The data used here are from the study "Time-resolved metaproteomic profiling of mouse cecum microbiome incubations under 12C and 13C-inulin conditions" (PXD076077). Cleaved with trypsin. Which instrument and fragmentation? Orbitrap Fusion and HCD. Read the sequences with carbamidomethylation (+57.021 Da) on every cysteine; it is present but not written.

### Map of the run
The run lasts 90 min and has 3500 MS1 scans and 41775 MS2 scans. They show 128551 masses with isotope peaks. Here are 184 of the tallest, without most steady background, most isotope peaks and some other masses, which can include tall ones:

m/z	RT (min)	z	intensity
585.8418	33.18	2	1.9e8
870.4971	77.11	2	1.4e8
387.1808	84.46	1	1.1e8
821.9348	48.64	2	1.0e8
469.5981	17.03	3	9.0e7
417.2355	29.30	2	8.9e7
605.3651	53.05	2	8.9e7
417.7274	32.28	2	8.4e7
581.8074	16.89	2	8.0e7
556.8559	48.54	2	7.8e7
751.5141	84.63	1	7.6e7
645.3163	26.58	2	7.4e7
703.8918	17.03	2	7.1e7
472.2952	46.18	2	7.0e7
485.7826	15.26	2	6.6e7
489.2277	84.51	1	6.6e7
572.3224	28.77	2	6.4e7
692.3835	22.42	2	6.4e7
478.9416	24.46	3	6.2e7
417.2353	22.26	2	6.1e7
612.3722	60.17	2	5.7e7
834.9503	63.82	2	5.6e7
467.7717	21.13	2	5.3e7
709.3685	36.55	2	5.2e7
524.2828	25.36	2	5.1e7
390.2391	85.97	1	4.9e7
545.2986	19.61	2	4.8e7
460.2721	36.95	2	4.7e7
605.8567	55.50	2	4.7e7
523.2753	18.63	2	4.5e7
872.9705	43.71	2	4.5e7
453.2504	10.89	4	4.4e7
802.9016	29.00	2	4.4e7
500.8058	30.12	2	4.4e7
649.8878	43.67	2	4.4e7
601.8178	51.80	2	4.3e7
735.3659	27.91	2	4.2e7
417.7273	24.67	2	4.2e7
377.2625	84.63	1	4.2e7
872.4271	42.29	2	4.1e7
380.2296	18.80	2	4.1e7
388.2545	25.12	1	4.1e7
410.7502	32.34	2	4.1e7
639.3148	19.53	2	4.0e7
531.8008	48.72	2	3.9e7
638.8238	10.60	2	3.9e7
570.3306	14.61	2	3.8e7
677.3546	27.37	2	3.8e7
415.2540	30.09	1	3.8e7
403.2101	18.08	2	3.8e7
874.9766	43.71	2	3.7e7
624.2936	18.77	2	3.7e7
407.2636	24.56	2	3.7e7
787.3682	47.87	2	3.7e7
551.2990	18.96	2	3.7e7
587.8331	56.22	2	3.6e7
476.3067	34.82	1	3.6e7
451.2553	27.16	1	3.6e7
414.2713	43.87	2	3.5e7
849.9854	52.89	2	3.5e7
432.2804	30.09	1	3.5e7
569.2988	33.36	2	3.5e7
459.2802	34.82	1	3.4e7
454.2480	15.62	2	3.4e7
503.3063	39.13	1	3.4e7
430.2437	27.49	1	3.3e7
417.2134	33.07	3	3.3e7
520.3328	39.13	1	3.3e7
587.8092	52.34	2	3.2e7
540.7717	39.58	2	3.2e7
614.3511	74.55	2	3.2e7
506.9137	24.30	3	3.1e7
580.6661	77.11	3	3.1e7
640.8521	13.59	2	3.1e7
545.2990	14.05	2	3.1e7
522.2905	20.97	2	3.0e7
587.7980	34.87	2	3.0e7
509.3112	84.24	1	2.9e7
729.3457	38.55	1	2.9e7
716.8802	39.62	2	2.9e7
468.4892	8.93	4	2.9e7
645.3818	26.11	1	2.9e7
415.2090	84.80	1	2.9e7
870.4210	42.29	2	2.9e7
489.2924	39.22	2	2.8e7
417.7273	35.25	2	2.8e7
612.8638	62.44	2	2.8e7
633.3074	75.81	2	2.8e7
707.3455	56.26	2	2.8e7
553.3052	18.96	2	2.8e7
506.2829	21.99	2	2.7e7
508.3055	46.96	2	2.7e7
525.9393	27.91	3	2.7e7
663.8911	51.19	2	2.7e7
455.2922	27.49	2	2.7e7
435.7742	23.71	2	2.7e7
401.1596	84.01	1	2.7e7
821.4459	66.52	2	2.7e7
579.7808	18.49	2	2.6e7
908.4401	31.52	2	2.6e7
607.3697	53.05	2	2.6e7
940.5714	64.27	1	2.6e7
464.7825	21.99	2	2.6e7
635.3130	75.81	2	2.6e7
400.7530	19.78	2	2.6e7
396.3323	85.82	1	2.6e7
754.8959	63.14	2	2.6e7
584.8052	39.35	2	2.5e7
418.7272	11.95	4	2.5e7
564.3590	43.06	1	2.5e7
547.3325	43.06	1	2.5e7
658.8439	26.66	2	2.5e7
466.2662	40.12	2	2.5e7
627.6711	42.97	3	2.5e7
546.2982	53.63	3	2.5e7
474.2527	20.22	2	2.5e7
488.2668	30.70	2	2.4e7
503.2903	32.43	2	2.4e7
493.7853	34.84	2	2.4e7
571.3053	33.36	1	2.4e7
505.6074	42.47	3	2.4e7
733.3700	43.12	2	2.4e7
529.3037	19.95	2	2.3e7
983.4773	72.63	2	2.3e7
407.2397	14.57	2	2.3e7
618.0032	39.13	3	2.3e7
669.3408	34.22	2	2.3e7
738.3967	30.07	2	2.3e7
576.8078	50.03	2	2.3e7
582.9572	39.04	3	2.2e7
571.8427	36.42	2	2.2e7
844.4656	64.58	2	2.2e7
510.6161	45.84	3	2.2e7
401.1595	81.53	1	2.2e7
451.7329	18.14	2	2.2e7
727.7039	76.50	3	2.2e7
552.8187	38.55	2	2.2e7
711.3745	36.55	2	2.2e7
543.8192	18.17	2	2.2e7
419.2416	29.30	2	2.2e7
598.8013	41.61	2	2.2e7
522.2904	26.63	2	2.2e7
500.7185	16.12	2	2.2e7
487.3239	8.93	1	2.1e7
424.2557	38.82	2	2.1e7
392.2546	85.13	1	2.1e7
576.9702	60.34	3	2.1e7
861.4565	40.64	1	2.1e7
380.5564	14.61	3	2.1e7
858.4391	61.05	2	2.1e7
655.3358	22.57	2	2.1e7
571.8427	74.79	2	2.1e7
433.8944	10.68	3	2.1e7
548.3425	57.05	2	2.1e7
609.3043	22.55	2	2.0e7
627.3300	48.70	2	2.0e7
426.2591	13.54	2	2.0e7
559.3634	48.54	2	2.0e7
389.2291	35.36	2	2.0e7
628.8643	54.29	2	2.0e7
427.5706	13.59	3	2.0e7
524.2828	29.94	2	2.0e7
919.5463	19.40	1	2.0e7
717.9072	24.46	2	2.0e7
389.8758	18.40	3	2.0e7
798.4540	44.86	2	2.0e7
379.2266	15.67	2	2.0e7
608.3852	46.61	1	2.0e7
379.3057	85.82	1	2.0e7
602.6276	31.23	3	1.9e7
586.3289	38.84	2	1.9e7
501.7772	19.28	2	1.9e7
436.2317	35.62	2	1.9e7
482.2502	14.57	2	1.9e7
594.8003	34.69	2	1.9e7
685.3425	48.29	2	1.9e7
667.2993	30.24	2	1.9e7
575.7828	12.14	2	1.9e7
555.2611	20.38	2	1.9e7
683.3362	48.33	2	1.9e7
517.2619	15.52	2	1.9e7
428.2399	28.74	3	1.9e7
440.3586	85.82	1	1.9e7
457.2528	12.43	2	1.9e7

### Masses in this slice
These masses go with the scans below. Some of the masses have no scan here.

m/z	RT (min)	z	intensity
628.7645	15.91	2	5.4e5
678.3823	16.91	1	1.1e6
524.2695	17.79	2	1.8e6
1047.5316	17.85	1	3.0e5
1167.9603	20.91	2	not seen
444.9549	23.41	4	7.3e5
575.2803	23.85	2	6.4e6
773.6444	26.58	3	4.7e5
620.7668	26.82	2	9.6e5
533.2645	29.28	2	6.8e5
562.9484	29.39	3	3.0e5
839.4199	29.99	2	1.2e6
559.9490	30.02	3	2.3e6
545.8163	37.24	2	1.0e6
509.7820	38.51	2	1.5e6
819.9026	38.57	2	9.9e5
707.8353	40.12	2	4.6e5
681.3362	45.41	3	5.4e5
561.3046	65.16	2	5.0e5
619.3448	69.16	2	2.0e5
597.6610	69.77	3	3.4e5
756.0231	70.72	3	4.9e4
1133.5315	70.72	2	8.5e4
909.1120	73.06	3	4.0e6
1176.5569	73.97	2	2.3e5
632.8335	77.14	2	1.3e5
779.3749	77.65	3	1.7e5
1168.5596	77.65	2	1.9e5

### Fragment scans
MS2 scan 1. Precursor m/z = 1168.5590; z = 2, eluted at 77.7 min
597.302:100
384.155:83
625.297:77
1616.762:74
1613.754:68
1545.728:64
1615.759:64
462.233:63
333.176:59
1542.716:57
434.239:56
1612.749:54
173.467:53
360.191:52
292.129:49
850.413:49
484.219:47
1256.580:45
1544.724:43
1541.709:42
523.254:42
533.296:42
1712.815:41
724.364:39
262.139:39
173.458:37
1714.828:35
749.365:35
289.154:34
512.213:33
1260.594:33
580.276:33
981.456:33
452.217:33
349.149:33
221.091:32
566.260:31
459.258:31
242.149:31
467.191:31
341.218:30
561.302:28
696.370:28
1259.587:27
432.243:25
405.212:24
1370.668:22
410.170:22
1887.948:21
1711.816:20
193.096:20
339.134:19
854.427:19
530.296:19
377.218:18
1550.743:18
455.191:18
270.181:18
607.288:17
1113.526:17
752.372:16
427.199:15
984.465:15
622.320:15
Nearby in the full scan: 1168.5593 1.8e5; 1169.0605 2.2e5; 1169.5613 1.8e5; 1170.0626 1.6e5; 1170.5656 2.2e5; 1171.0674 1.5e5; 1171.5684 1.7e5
What each peak is: {"y2 +DK": 262.139, "y3 +A": 333.176, "y4 +V": 432.243, "y5 +T": 533.296, "y7 +SE": 749.365, "y8 +T": 850.413, "y9 +M": 981.456, "y11 +FQ": 1256.580, "y14 +GDI": 1541.709, "y15 +A": 1612.749, "y16 +V": 1711.816, "b2 +YG": 221.091, "b3 +Y": 384.155, "b4 +A": 455.191, "b5 +G": 512.213, "b6 +L": 625.297, "b7 +V": 724.364, "b6-H2O": 607.288, "a2": 193.096, "a4": 427.199, "a5": 484.219, "a6": 597.302, "a7": 696.370, "int(AGL)": 242.149, "int(GLV)": 270.181, "int(GYA)": 292.129, "int(AGLV)": 341.218, "int(GYAG)": 349.149, "int(YAGL)": 405.212, "y14 isotope": 1542.716, "y15 isotope": 1613.754, "y16 isotope": 1712.815}
ID: YGYAGLVAGDIFQMTSETVADK (99%)

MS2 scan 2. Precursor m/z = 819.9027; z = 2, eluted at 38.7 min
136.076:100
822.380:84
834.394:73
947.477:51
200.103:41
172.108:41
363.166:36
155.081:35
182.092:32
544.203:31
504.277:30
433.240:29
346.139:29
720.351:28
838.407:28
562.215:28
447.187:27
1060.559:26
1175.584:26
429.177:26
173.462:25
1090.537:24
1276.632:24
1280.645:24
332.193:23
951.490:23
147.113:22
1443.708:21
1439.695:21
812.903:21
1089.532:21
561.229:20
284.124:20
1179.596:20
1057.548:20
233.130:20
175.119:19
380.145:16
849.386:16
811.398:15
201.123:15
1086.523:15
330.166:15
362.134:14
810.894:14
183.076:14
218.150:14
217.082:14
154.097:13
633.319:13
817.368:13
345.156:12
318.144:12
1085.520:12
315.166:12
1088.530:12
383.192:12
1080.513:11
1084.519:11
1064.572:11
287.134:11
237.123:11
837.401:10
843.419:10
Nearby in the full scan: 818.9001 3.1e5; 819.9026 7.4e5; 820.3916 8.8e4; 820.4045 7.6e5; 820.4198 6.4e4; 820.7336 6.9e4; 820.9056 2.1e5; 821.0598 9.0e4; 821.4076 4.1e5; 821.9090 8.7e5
What each peak is: {"y1 +K": 147.113, "y2 +A": 218.150, "y3 +N": 332.193, "y4 +T": 433.240, "y5 +A": 504.277, "y6 +E": 633.319, "y7 +S": 720.351, "y8 +N": 834.394, "y9 +I": 947.477, "y10 +L": 1060.559, "y11 +D": 1175.584, "y12 +T": 1276.632, "y13 +Y": 1439.695, "b2 +QA": 200.103, "b3 +Y": 363.166, "y2-NH3": 201.123, "y3-NH3": 315.166, "y8-NH3": 817.368, "b2-H2O": 182.092, "b2-NH3": 183.076, "b3-H2O": 345.156, "b3-NH3": 346.139, "b4-NH3": 447.187, "b5-H2O": 561.229, "b5-NH3": 562.215, "a2": 172.108, "parent-H2O++": 810.894, "int(TD)": 217.082, "int(ATN)": 287.134, "int(TDL)": 330.166, "int(YTD-H2O)": 362.134, "int(YTD)": 380.145, "Imm-Y": 136.076, "parent-H2O++ isotope": 811.398}
ID: QAYTDLINSEATNAK (99%)

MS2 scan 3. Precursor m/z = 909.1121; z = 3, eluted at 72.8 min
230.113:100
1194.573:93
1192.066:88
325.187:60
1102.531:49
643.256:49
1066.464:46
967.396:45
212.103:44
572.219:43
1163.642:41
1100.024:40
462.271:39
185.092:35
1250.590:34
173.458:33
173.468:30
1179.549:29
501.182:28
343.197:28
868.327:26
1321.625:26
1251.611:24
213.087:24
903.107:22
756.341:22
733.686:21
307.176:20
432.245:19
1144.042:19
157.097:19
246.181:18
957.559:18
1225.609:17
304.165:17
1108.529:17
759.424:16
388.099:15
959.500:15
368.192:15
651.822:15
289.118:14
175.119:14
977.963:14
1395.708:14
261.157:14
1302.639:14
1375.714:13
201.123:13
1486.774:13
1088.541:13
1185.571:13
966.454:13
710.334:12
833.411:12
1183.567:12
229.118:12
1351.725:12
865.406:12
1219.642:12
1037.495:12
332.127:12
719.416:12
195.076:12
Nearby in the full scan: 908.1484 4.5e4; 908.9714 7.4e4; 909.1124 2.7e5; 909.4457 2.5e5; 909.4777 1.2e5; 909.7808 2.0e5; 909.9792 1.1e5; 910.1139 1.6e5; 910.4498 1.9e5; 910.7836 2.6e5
What each peak is: {"y2 +VK": 246.181, "y4 +GE": 432.245, "y9": 959.500, "y10 +E": 1088.541, "y11 +H": 1225.609, "y13 +GL": 1395.708, "y18++": 977.963, "y20++ +PF": 1100.024, "y22++ +PS": 1192.066, "b2 +QT": 230.113, "b3 +L": 343.197, "b2-H2O": 212.103, "b2-NH3": 213.087, "b3-H2O": 325.187, "b11-H2O": 1183.567, "parent-H2O+++": 903.107}
ID: QTLPSPFEEATEGLHEGDIIEGEVK (90%)

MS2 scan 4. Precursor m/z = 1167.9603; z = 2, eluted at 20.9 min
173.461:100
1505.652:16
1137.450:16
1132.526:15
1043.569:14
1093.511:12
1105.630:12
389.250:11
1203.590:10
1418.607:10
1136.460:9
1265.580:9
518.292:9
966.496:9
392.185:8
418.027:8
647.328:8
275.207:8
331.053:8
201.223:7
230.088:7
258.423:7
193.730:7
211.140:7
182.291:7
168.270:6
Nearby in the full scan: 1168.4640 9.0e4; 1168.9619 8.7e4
What each peak is: {"y2 +KK": 275.207, "y3 +N": 389.250, "y4 +E": 518.292, "y5 +E": 647.328, "y9": 1093.511, "y11 +GD": 1265.580, "y14-CH4SO": 1505.652}
ID: GMGTCCVSGCGDIAM[Oxidation]DEENKK (85%) / other (15%)

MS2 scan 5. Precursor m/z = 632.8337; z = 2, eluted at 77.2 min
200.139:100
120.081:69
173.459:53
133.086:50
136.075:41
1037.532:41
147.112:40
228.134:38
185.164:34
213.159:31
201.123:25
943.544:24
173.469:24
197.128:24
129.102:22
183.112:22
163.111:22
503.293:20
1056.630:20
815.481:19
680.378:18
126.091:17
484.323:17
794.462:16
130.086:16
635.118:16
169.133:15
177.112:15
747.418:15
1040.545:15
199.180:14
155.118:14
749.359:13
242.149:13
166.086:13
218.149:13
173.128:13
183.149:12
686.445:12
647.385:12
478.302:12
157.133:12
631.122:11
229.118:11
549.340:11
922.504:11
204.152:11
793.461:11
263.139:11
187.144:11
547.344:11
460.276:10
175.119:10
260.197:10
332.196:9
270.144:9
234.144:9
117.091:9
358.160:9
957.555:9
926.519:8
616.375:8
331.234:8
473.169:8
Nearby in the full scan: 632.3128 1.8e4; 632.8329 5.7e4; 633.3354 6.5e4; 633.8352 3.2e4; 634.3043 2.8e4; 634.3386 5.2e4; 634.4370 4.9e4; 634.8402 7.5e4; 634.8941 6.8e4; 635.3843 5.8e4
What each peak is: {"y1 +K": 147.112, "y2 +A": 218.149, "y3 +L": 331.234, "y4 +F": 478.302, "y5 +A": 549.340, "y6 +M": 680.378, "y7 +L": 793.461, "y8 +E": 922.504, "y9 +D": 1037.532, "b2 +NL": 228.134, "y1-H2O": 129.102, "y1-NH3": 130.086, "y2-NH3": 201.123, "a2": 200.139, "int(AFL)": 332.196, "int(LDE)": 358.160, "Imm-F": 120.081}
ID: NLDELMAFLAK (99%)

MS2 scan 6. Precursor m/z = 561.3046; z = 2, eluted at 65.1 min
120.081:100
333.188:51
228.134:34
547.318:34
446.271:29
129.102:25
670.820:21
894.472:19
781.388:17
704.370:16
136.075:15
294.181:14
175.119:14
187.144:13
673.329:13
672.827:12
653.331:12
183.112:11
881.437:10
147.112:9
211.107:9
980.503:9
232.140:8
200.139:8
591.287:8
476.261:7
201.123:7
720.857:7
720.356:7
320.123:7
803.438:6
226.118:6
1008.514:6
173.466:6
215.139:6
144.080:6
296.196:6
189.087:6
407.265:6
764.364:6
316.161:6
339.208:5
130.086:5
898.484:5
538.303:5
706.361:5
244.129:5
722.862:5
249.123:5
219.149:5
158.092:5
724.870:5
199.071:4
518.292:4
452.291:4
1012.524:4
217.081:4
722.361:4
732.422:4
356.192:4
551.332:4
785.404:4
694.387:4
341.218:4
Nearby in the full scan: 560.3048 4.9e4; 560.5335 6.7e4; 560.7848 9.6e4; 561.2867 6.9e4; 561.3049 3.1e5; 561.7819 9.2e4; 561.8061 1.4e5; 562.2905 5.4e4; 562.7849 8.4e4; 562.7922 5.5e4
What each peak is: {"y1 +K": 147.112, "y2 +F": 294.181, "y3 +I": 407.265, "y4 +M": 538.303, "y5 +D": 653.331, "y6 +Q": 781.388, "y7 +I": 894.472, "y8 +N": 1008.514, "b2 +LN": 228.134, "b3 +I": 341.218, "y1-H2O": 129.102, "y1-NH3": 130.086, "y6-NH3": 764.364, "b2-NH3": 211.107, "a2": 200.139, "int(NIQ)": 356.192, "Imm-F": 120.081}
ID: LNIQDMIFK (99%)

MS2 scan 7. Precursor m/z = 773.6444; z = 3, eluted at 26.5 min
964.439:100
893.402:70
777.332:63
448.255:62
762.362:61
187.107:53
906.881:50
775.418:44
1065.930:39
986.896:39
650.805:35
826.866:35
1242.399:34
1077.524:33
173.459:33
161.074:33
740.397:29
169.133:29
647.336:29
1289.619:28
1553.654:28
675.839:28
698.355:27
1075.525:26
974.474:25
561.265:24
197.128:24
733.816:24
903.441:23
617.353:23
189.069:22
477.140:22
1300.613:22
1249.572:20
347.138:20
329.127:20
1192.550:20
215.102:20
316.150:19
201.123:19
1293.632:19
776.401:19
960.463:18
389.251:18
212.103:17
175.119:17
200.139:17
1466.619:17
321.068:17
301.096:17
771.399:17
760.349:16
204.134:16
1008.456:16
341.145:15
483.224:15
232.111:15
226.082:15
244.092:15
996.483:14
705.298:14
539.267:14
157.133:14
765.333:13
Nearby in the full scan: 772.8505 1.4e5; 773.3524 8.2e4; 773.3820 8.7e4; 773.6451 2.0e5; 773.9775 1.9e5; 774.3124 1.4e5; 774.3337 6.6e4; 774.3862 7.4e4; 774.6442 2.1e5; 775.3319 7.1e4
Against scan 4, this peptide measures about 15.99 Da lighter. Shared peaks include scan 4's y3 and y5. Moved by the same mass: scan 4's y9 to 1077.524, y11 to 1249.572.
What each peak is: {"y3 +NKK": 389.251, "y5 +EE": 647.336, "y6 +D": 762.362, "y7 +M": 893.402, "y8 +A": 964.439, "y9 +I": 1077.524, "y9++": 539.267, "y10 +D": 1192.550, "y11 +G": 1249.572, "y12++ +C": 705.298, "y13 +G": 1466.619, "y13++": 733.816, "y14 +S": 1553.654, "y14++": 777.332, "y15++ +V": 826.866, "y16++ +C": 906.881, "y17++ +C": 986.896, "y19++ +GT": 1065.930, "b2 +GM": 189.069, "b4 +GT": 347.138, "b12": 1242.399, "b4-H2O": 329.127, "a2": 161.074, "int(VS)": 187.107, "int(EN-H2O)": 226.082, "int(EN)": 244.092, "int(CC)": 321.068}
ID: GMGTCCVSGCGDIAMDEENKK (99%)

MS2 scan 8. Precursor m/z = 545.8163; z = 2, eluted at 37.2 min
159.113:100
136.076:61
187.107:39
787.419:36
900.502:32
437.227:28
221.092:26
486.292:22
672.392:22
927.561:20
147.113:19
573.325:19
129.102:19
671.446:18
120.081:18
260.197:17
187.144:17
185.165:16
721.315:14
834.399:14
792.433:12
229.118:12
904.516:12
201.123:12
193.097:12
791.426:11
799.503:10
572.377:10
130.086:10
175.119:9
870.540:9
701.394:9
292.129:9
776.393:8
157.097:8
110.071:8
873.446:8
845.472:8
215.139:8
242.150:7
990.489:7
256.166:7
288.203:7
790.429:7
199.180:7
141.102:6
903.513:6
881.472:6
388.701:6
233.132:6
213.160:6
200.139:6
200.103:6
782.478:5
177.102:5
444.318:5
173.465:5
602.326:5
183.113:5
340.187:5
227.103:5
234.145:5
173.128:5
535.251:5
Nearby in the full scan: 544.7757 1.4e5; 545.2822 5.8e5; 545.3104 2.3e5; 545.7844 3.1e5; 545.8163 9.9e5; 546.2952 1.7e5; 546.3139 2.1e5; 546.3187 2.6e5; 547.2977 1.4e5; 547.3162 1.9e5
What each peak is: {"y1 +K": 147.113, "y2 +L": 260.197, "y4 +AL": 444.318, "y5 +Q": 572.377, "y6 +V": 671.446, "y7 +Q": 799.503, "y8 +A": 870.540, "y9 +G": 927.561, "b2 +YG": 221.092, "b3 +A": 292.129, "y1-H2O": 129.102, "y1-NH3": 130.086, "y7-NH3": 782.478, "a2": 193.097, "Imm-Y": 136.076}
ID: YGAQVQALLK (99%)

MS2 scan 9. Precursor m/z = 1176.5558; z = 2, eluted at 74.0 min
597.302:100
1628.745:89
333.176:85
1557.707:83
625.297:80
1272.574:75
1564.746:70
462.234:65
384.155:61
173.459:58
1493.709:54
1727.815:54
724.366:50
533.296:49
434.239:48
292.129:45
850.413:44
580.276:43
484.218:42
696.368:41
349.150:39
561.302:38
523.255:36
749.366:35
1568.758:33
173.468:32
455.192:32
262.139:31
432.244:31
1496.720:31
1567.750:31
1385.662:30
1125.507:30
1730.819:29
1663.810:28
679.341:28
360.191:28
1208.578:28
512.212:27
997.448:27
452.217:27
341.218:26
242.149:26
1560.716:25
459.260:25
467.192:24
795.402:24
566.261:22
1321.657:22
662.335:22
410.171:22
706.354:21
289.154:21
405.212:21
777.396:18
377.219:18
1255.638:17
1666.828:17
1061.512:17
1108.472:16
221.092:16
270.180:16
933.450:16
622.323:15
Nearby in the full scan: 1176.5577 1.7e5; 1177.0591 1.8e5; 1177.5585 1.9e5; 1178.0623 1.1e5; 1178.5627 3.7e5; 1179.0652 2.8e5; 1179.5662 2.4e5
Compared with scan 1, this peptide measures about 15.99 Da heavier. Recurring here: scan 1's b6, b7, y2, y3, y4, y5, y7 and y8. Moved by the same mass: scan 1's y9 to 997.448, y11 to 1272.574, y14 to 1557.707, y15 to 1628.745, y16 to 1727.815.
What each peak is: {"y2 +DK": 262.139, "y3 +A": 333.176, "y4 +V": 432.244, "y5 +T": 533.296, "y6 +E": 662.335, "y7 +S": 749.366, "y8 +T": 850.413, "y9 +M[Oxidation]": 997.448, "y10 +Q": 1125.507, "y11 +F": 1272.574, "y12 +I": 1385.662, "y14 +GD": 1557.707, "y15 +A": 1628.745, "y16 +V": 1727.815, "b2 +YG": 221.092, "b3 +Y": 384.155, "b4 +A": 455.192, "b5 +G": 512.212, "b6 +L": 625.297, "b7 +V": 724.366, "b8 +A": 795.402, "y9-CH4SO": 933.450, "y10-CH4SO": 1061.512, "y10-NH3": 1108.472, "y11-CH4SO": 1208.578, "y12-CH4SO": 1321.657, "y14-CH4SO": 1493.709, "y15-CH4SO": 1564.746, "y16-CH4SO": 1663.810, "b7-H2O": 706.354, "b8-H2O": 777.396, "a5": 484.218, "a6": 597.302, "a7": 696.368, "int(AGL)": 242.149, "int(GLV)": 270.180, "int(GYA)": 292.129, "int(AGLV)": 341.218, "int(GYAG)": 349.150, "int(YAGL)": 405.212}
ID: YGYAGLVAGDIFQM[Oxidation]TSETVADK (99%)

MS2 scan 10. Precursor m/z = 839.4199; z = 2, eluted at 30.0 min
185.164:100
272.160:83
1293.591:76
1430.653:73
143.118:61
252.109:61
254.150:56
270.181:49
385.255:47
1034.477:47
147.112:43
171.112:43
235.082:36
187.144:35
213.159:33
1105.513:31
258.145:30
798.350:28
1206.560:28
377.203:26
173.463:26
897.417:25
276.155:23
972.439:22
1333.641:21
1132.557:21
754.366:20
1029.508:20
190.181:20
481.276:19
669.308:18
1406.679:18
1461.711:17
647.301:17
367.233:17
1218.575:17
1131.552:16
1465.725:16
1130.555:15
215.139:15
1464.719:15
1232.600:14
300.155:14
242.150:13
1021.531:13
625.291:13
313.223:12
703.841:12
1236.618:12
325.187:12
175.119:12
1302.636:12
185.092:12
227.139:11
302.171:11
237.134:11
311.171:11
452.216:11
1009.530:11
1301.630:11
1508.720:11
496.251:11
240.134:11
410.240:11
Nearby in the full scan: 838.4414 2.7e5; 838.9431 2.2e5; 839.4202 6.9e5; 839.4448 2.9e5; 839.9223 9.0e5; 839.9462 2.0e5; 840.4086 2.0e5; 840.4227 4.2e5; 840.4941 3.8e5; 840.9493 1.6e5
What each peak is: {"y1 +K": 147.112, "y2 +E": 276.155, "y3 +T": 377.203, "y5 +YE": 669.308, "y6 +E": 798.350, "y7 +V": 897.417, "y8 +H": 1034.477, "y9 +A": 1105.513, "y10 +T": 1206.560, "y11 +S": 1293.591, "y11++": 647.301, "y12 +I": 1406.679, "y12++": 703.841, "y13++ +T": 754.366, "b2 +GI": 171.112, "b3 +T": 272.160, "b10": 1009.530, "b12 +YE": 1301.630, "y2-H2O": 258.145, "b3-H2O": 254.150, "b4-H2O": 367.233, "a2": 143.118, "int(IT-CO)": 187.144, "int(IT)": 215.139, "int(HV)": 237.134, "int(TIS)": 302.171, "b12 isotope": 1302.636}
ID: GITISTAHVEYETEK (99%)

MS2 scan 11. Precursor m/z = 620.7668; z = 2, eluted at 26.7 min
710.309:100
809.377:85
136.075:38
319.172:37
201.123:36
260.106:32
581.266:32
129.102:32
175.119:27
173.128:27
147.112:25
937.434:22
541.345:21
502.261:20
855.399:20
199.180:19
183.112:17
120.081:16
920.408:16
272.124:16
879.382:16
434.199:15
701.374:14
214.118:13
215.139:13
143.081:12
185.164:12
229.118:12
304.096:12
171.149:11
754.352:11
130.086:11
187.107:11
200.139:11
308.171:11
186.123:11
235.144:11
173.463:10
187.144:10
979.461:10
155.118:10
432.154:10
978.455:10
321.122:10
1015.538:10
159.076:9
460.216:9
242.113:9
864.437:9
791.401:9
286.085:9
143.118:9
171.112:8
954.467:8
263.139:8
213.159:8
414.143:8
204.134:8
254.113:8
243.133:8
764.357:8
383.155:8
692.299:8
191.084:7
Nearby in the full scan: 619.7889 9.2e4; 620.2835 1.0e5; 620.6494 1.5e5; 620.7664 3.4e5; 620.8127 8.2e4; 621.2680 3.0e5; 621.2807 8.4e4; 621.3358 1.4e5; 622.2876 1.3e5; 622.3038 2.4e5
What each peak is: {"y1 +R": 175.119, "y3 +GS": 319.172, "y4 +D": 434.199, "y5 +F": 581.266, "y6 +E": 710.309, "y7 +V": 809.377, "y8 +Q": 937.434, "b3 +GDM": 304.096, "b4 +Q": 432.154, "y6-H2O": 692.299, "y8-NH3": 920.408, "y8-H2O++": 460.216, "b3-H2O": 286.085, "b4-H2O": 414.143, "Imm-F": 120.081}
ID: GDMQVEFDGSR (99%)

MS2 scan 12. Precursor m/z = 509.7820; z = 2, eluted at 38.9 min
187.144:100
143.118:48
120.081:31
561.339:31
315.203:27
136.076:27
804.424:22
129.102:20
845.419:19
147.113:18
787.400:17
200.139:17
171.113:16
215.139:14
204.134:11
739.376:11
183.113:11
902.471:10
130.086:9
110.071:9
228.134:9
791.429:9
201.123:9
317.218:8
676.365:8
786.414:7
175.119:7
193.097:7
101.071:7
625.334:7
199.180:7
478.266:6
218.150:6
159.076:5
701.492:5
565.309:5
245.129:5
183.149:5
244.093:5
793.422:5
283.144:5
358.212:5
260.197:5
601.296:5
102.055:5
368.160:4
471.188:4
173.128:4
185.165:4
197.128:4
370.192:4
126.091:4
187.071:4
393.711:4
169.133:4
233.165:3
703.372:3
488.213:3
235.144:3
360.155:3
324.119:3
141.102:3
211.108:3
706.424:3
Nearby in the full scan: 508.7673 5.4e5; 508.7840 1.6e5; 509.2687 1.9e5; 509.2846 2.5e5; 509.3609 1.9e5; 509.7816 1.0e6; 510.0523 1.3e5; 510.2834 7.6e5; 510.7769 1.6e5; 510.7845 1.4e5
What each peak is: {"y1 +K": 147.113, "y2 +G": 204.134, "y3 +I": 317.218, "y5 +PF": 561.339, "y6 +D": 676.365, "y7 +Q": 804.424, "b2 +TI": 215.139, "y1-H2O": 129.102, "y1-NH3": 130.086, "y7-H2O": 786.414, "y7-NH3": 787.400, "y7-H2O++": 393.711, "b2-H2O": 197.128, "a2": 187.144, "a3": 315.203, "int(IG-CO)": 143.118, "int(IG)": 171.113, "int(QD)": 244.093, "int(PF)": 245.129, "int(PFI)": 358.212, "int(DPF)": 360.155, "int(QDPF)": 488.213, "Imm-Q": 101.071, "Imm-F": 120.081}
ID: TIQDPFIGK (99%)

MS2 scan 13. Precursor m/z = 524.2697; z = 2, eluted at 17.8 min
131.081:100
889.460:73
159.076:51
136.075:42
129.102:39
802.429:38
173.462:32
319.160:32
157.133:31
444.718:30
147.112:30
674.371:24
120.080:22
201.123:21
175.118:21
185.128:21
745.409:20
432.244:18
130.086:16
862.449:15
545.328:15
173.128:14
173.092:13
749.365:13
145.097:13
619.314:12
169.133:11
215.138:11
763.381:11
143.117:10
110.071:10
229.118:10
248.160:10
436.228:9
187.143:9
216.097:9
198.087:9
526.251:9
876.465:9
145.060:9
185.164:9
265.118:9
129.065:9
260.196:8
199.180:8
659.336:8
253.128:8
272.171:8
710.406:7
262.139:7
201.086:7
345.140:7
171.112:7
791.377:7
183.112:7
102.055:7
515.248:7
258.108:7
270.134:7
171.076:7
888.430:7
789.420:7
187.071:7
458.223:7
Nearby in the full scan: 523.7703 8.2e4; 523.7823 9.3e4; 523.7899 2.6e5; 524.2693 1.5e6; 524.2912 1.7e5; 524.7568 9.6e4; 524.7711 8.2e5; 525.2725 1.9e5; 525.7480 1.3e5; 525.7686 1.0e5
What each peak is: {"y1 +K": 147.112, "y2 +D": 262.139, "y3 +G": 319.160, "y4 +L": 432.244, "y5 +L": 545.328, "y6 +E": 674.371, "y7 +A": 745.409, "y8 +G": 802.429, "y9 +S": 889.460, "b2 +SA": 159.076, "y1-H2O": 129.102, "y1-NH3": 130.086, "y9-H2O++": 436.228, "a2": 131.081, "int(GA)": 129.065, "int(LG-CO)": 143.117, "int(SG)": 145.060, "int(LG)": 171.112, "int(AE-CO)": 173.092, "int(ASG-H2O)": 198.087, "int(AE)": 201.086, "int(ASG)": 216.097, "int(GAE)": 258.108, "int(SGAE)": 345.140, "Imm-E": 102.055}
ID: SASGAELLGDK (99%)

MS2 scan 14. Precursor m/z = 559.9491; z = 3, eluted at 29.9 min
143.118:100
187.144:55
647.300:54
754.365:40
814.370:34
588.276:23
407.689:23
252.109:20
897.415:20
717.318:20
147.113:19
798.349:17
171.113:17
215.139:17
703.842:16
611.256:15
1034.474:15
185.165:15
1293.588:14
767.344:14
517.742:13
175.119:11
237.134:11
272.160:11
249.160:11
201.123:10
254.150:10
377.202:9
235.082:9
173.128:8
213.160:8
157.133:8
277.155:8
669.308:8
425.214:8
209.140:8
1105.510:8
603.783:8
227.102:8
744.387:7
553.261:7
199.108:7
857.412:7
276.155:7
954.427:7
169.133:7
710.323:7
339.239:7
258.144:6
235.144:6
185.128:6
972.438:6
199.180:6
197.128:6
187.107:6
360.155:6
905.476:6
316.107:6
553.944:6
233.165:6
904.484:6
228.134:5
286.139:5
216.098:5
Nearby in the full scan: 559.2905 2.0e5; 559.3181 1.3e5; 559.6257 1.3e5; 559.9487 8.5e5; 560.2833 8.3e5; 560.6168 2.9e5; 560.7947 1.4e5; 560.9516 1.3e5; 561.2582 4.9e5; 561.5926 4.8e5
The same neutral mass as scan 10, at another charge and at about the same time. Recurring here: scan 10's y6, y7, y8, y9, y11, y11++, y12++ and y13++.
What each peak is: {"y1 +K": 147.113, "y2 +E": 276.155, "y3 +T": 377.202, "y5 +YE": 669.308, "y6 +E": 798.349, "y7 +V": 897.415, "y8 +H": 1034.474, "y8++": 517.742, "y9 +A": 1105.510, "y9++": 553.261, "y10++ +T": 603.783, "y11 +S": 1293.588, "y11++": 647.300, "y12++ +I": 703.842, "y13++ +T": 754.365, "b2 +GI": 171.113, "b3 +T": 272.160, "y2-H2O": 258.144, "b3-H2O": 254.150, "a2": 143.118, "parent-H2O+++": 553.944, "int(IS-CO)": 173.128, "int(IT-CO)": 187.144, "int(IT-H2O)": 197.128, "int(IS)": 201.123, "int(HV-CO)": 209.140, "int(IT)": 215.139, "int(HV)": 237.134}
ID: GITISTAHVEYETEK (99%)

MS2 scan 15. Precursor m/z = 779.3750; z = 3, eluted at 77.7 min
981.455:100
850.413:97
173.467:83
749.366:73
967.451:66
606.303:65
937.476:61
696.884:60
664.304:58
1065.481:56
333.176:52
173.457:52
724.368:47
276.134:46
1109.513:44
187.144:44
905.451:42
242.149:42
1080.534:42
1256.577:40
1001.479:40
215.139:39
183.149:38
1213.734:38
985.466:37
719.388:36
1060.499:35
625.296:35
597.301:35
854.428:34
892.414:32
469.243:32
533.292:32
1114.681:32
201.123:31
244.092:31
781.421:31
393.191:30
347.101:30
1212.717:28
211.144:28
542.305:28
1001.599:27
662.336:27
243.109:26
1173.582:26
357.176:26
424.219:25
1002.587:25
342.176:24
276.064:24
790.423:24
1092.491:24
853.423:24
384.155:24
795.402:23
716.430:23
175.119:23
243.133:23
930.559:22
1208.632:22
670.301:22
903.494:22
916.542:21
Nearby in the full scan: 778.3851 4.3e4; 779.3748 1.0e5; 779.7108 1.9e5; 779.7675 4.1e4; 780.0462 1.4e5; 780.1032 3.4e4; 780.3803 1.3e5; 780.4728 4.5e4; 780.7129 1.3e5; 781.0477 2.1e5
Same neutral mass as scan 1, in a different charge state and at about the same time. Recurring here: scan 1's b6, b7, y3, y5, y7, y8, y9 and y11.
What each peak is: {"y3 +ADK": 333.176, "y5 +TV": 533.292, "y6 +E": 662.336, "y7 +S": 749.366, "y8 +T": 850.413, "y9 +M": 981.455, "y10 +Q": 1109.513, "y11 +F": 1256.577, "b3 +YGY": 384.155, "b6 +AGL": 625.296, "b7 +V": 724.368, "b8 +A": 795.402, "b10 +GD": 967.451, "b11 +I": 1080.534, "y10-NH3": 1092.491, "a6": 597.301, "int(AGL)": 242.149, "int(AGD)": 244.092, "int(AGDI)": 357.176}
ID: YGYAGLVAGDIFQMTSETVADK (99%)

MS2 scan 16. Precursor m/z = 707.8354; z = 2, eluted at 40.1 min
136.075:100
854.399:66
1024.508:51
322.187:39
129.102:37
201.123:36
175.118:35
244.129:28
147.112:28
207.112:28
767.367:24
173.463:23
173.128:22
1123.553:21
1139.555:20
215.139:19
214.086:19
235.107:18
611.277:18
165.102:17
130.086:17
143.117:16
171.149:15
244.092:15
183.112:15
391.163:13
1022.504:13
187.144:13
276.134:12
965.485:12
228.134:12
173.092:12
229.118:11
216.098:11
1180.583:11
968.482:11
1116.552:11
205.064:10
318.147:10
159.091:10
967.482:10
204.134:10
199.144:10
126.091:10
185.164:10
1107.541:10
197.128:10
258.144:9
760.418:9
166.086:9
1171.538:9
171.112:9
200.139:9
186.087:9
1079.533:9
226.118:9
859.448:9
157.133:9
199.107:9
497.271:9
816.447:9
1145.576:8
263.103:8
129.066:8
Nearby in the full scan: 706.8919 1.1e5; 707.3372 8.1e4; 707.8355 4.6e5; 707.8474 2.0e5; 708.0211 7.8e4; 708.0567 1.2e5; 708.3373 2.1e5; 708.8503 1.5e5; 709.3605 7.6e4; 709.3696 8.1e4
What each peak is: {"y1 +R": 175.118, "y2 +F": 322.187, "y5 +SSD": 611.277, "y7 +GV": 767.367, "y8 +S": 854.399, "y9 +L": 967.482, "y10 +G": 1024.508, "y11 +M[Oxidation]": 1171.538, "b3 +SGV": 244.129, "b4 +M[Oxidation]": 391.163, "y11-CH4SO": 1107.541, "b3-H2O": 226.118, "b6-CH4SO": 497.271, "int(GLS)": 258.144, "int(M[Oxidation]GL)": 318.147, "y9 isotope": 968.482}
ID: SGVM[Oxidation]GLSGVSSDFR (99%)

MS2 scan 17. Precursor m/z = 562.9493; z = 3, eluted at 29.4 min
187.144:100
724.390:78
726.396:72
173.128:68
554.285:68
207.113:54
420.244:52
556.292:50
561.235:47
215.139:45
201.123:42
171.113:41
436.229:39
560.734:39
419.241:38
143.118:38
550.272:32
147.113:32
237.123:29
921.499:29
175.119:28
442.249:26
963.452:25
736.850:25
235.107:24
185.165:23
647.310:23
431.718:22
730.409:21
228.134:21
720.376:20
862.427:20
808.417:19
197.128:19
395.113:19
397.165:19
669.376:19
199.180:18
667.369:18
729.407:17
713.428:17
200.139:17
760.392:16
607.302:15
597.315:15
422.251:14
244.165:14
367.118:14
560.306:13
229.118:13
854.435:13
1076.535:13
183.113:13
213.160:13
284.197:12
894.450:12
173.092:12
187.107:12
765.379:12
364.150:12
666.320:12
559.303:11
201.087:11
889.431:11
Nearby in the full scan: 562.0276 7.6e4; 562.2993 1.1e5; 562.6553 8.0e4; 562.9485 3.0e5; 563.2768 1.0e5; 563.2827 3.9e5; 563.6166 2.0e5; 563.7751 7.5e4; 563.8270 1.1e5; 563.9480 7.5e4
What each peak is: {"y1 +K": 147.113, "y10": 963.452, "y11 +L": 1076.535, "y12++ +H": 607.302, "y14++ +VC": 736.850, "b2 +TI": 215.139, "b2-H2O": 197.128, "a2": 187.144, "int(VCH)": 397.165}
ID: TIVCHLGN[Deamidated]GASVCAVK (50%) / other (50%)

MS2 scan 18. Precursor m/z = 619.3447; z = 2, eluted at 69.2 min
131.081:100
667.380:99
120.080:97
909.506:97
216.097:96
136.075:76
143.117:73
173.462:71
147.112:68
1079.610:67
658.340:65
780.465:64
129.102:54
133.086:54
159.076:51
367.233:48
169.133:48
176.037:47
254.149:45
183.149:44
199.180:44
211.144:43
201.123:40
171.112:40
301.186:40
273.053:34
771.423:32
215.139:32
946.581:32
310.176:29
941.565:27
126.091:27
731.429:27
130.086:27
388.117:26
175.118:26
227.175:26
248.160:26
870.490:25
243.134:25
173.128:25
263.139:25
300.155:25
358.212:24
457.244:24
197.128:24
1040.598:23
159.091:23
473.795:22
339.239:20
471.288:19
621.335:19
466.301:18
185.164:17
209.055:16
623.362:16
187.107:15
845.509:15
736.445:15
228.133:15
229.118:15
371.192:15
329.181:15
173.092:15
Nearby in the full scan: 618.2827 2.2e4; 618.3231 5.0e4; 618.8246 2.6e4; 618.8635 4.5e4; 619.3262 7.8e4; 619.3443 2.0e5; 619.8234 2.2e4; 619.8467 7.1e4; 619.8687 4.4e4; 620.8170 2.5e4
What each peak is: {"y1 +K": 147.112, "y2 +Y": 310.176, "y3 +F": 457.244, "y5 +PL": 667.380, "y6 +L": 780.465, "y7 +E": 909.506, "y9 +GL": 1079.610, "b2 +SA": 159.076, "b3 +G": 216.097, "b4 +L": 329.181, "y1-H2O": 129.102, "y1-NH3": 130.086, "a2": 131.081, "a4": 301.186, "int(GLE)": 300.155, "int(PLF)": 358.212, "int(AGLE)": 371.192, "Imm-F": 120.080, "Imm-Y": 136.075}
ID: SAGLELPLFYK (99%)

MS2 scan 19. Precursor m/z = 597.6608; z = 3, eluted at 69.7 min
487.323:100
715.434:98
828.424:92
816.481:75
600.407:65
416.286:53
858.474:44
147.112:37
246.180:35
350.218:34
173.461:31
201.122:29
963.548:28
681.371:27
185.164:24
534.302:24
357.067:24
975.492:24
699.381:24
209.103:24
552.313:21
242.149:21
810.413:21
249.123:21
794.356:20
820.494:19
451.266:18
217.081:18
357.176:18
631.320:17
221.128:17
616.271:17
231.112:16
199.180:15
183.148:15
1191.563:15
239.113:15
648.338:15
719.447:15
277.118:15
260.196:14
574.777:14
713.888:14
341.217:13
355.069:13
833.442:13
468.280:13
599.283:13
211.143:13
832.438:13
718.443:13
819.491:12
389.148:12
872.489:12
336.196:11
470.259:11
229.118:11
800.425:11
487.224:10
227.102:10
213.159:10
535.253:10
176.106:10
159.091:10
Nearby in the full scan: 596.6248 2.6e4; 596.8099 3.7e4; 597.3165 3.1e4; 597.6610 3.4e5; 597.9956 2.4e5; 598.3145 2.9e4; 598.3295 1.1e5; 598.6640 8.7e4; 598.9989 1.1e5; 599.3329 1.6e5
What each peak is: {"y1 +K": 147.112, "y2 +V": 246.180, "y4 +GL": 416.286, "y5 +A": 487.323, "y6 +I": 600.407, "y7 +D": 715.434, "y8 +T": 816.481, "y9 +F": 963.548, "b2 +IV": 213.159, "b3 +H": 350.218, "b4 +T": 451.266, "b5 +T": 552.313, "b6 +F": 699.381, "b7 +E": 828.424, "b8 +F": 975.492, "b10 +TD": 1191.563, "b5-H2O": 534.302, "b6-H2O": 681.371, "b7-H2O": 810.413, "a2": 185.164, "a7": 800.425, "int(DI-CO)": 201.122, "int(TD)": 217.081, "int(TF-CO)": 221.128, "int(DI)": 229.118, "int(TF-H2O)": 231.112, "int(HT)": 239.113, "int(IAG)": 242.149, "int(TF)": 249.123, "int(FE)": 277.118, "int(AGLV)": 341.217, "int(DIAG)": 357.176}
ID: IVHTTFEFTDIAGLVK (99%)

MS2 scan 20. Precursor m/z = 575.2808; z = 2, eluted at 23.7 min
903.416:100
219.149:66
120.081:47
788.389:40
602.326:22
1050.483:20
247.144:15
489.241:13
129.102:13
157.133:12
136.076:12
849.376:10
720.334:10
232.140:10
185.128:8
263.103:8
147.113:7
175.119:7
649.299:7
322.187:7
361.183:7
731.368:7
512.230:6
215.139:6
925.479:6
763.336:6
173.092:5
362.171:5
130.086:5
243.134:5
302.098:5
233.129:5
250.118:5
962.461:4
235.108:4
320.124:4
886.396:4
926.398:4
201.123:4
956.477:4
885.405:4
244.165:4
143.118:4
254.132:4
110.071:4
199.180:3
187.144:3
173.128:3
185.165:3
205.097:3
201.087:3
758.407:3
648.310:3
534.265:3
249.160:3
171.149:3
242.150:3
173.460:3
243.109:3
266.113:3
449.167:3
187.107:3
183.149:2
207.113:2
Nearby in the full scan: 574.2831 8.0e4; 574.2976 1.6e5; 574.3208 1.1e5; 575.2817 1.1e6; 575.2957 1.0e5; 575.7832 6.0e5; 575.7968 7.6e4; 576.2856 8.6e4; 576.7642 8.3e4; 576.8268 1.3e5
What each peak is: no assignments
ID: unidentified

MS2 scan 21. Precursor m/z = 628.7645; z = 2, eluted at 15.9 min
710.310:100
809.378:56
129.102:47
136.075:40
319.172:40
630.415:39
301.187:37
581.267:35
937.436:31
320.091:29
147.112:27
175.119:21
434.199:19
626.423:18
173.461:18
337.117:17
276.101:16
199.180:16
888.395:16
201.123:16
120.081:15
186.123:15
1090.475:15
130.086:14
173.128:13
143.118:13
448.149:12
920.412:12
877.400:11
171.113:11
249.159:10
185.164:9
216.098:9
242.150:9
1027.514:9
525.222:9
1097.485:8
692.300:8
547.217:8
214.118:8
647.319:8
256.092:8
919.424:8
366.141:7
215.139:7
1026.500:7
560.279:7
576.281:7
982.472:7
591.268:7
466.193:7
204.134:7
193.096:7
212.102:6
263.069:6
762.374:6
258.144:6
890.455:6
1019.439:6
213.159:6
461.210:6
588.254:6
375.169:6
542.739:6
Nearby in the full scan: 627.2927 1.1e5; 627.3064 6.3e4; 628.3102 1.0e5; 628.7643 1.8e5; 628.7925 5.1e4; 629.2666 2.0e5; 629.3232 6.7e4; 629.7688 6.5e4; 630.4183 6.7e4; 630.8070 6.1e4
Compared with scan 11, this peptide measures about 16.00 Da heavier. The peaks in common include scan 11's y1, y3, y4, y5, y6, y7 and y8. Moved by the same mass: scan 11's b3 to 320.091, b4 to 448.149.
What each peak is: {"y1 +R": 175.119, "y3 +GS": 319.172, "y4 +D": 434.199, "y5 +F": 581.267, "y6 +E": 710.310, "y7 +V": 809.378, "y8 +Q": 937.436, "y9++ +M[Oxidation]": 542.739, "b3 +GDM[Oxidation]": 320.091, "b4 +Q": 448.149, "b5 +V": 547.217, "y6-H2O": 692.300, "y8-H2O": 919.424, "y8-NH3": 920.412, "b3-CH4SO": 256.092, "int(M[Oxidation]QV)": 375.169, "Imm-F": 120.081}
ID: GDM[Oxidation]QVEFDGSR (99%)

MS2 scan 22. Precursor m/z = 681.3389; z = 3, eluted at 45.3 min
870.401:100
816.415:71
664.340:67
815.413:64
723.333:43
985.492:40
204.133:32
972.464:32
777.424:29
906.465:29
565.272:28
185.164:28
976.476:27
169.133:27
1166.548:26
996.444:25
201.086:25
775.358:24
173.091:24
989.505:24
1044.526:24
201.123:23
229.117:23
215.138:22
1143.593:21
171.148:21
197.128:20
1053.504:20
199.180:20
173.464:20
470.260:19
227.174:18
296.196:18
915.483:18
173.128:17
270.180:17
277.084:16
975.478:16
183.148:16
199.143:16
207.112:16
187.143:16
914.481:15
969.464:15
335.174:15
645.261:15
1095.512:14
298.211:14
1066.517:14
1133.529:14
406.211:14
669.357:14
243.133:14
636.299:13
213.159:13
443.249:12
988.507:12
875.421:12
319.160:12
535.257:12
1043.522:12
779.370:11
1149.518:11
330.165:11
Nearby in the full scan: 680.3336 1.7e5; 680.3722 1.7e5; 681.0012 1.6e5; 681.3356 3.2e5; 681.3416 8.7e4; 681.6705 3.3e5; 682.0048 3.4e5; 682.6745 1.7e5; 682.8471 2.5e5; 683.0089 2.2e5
What each peak is: no assignments
ID: unknown
Some peaks fit a peptide that may have been co-isolated: HGLEQVIEM[Oxidation]PLNADEQAK, charge 3, m/z 680.00; its peaks: b5 565.272, b6 664.340, y7 775.358, b7 777.424, b8 906.465, y9 985.492, b9 1053.504

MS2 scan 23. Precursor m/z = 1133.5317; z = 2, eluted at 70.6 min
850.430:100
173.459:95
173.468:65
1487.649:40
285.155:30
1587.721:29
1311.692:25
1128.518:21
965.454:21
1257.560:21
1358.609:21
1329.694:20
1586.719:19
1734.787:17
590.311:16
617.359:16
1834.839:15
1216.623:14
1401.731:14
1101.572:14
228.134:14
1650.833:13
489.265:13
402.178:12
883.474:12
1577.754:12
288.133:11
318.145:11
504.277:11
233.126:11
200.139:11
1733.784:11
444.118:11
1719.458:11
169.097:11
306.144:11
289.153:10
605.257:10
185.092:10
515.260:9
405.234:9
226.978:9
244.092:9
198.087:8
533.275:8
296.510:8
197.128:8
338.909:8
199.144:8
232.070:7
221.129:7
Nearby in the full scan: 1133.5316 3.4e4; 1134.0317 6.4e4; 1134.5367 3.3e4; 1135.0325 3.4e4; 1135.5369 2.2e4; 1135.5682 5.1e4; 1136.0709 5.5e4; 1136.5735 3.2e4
What each peak is: {"y4": 489.265, "y5 +T": 590.311, "y7 +PY": 850.430, "y8 +D": 965.454, "y9 +Y": 1128.518, "y10 +E": 1257.560, "y11 +T": 1358.609, "y12 +E": 1487.649, "y13 +V": 1586.719, "y14 +F": 1733.784, "y15 +T": 1834.839, "b2 +IN": 228.134, "b3 +G": 285.155, "b5 +FT": 533.275, "b5-H2O": 515.260, "a2": 200.139, "int(GFT-H2O)": 288.133, "int(GFT)": 306.144, "int(PYTNE)": 605.257, "y13 isotope": 1587.721, "y14 isotope": 1734.787}
ID: INGFTFVETEYDPYTNEVK (99%)

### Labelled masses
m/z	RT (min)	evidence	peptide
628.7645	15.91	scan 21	GDM[Oxidation]QVEFDGSR
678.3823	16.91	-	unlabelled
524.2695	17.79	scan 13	SASGAELLGDK
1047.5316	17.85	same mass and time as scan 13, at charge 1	SASGAELLGDK
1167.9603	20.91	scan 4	GMGTCCVSGCGDIAM[Oxidation]DEENKK
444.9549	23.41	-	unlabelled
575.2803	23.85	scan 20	unlabelled
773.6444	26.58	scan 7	GMGTCCVSGCGDIAMDEENKK
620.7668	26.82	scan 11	GDMQVEFDGSR
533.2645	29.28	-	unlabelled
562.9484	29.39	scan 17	TIVCHLGN[Deamidated]GASVCAVK (uncertain)
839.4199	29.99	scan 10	GITISTAHVEYETEK
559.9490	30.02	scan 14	GITISTAHVEYETEK
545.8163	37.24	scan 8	YGAQVQALLK
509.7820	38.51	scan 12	TIQDPFIGK
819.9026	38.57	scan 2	QAYTDLINSEATNAK
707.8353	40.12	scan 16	SGVM[Oxidation]GLSGVSSDFR
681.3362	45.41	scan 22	unlabelled
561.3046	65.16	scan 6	LNIQDMIFK
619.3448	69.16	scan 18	SAGLELPLFYK
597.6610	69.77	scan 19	IVHTTFEFTDIAGLVK
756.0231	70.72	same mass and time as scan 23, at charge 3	INGFTFVETEYDPYTNEVK
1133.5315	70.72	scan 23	INGFTFVETEYDPYTNEVK
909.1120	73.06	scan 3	QTLPSPFEEATEGLHEGDIIEGEVK
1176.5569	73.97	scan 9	YGYAGLVAGDIFQM[Oxidation]TSETVADK
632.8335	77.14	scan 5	NLDELMAFLAK
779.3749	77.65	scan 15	YGYAGLVAGDIFQMTSETVADK
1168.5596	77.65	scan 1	YGYAGLVAGDIFQMTSETVADK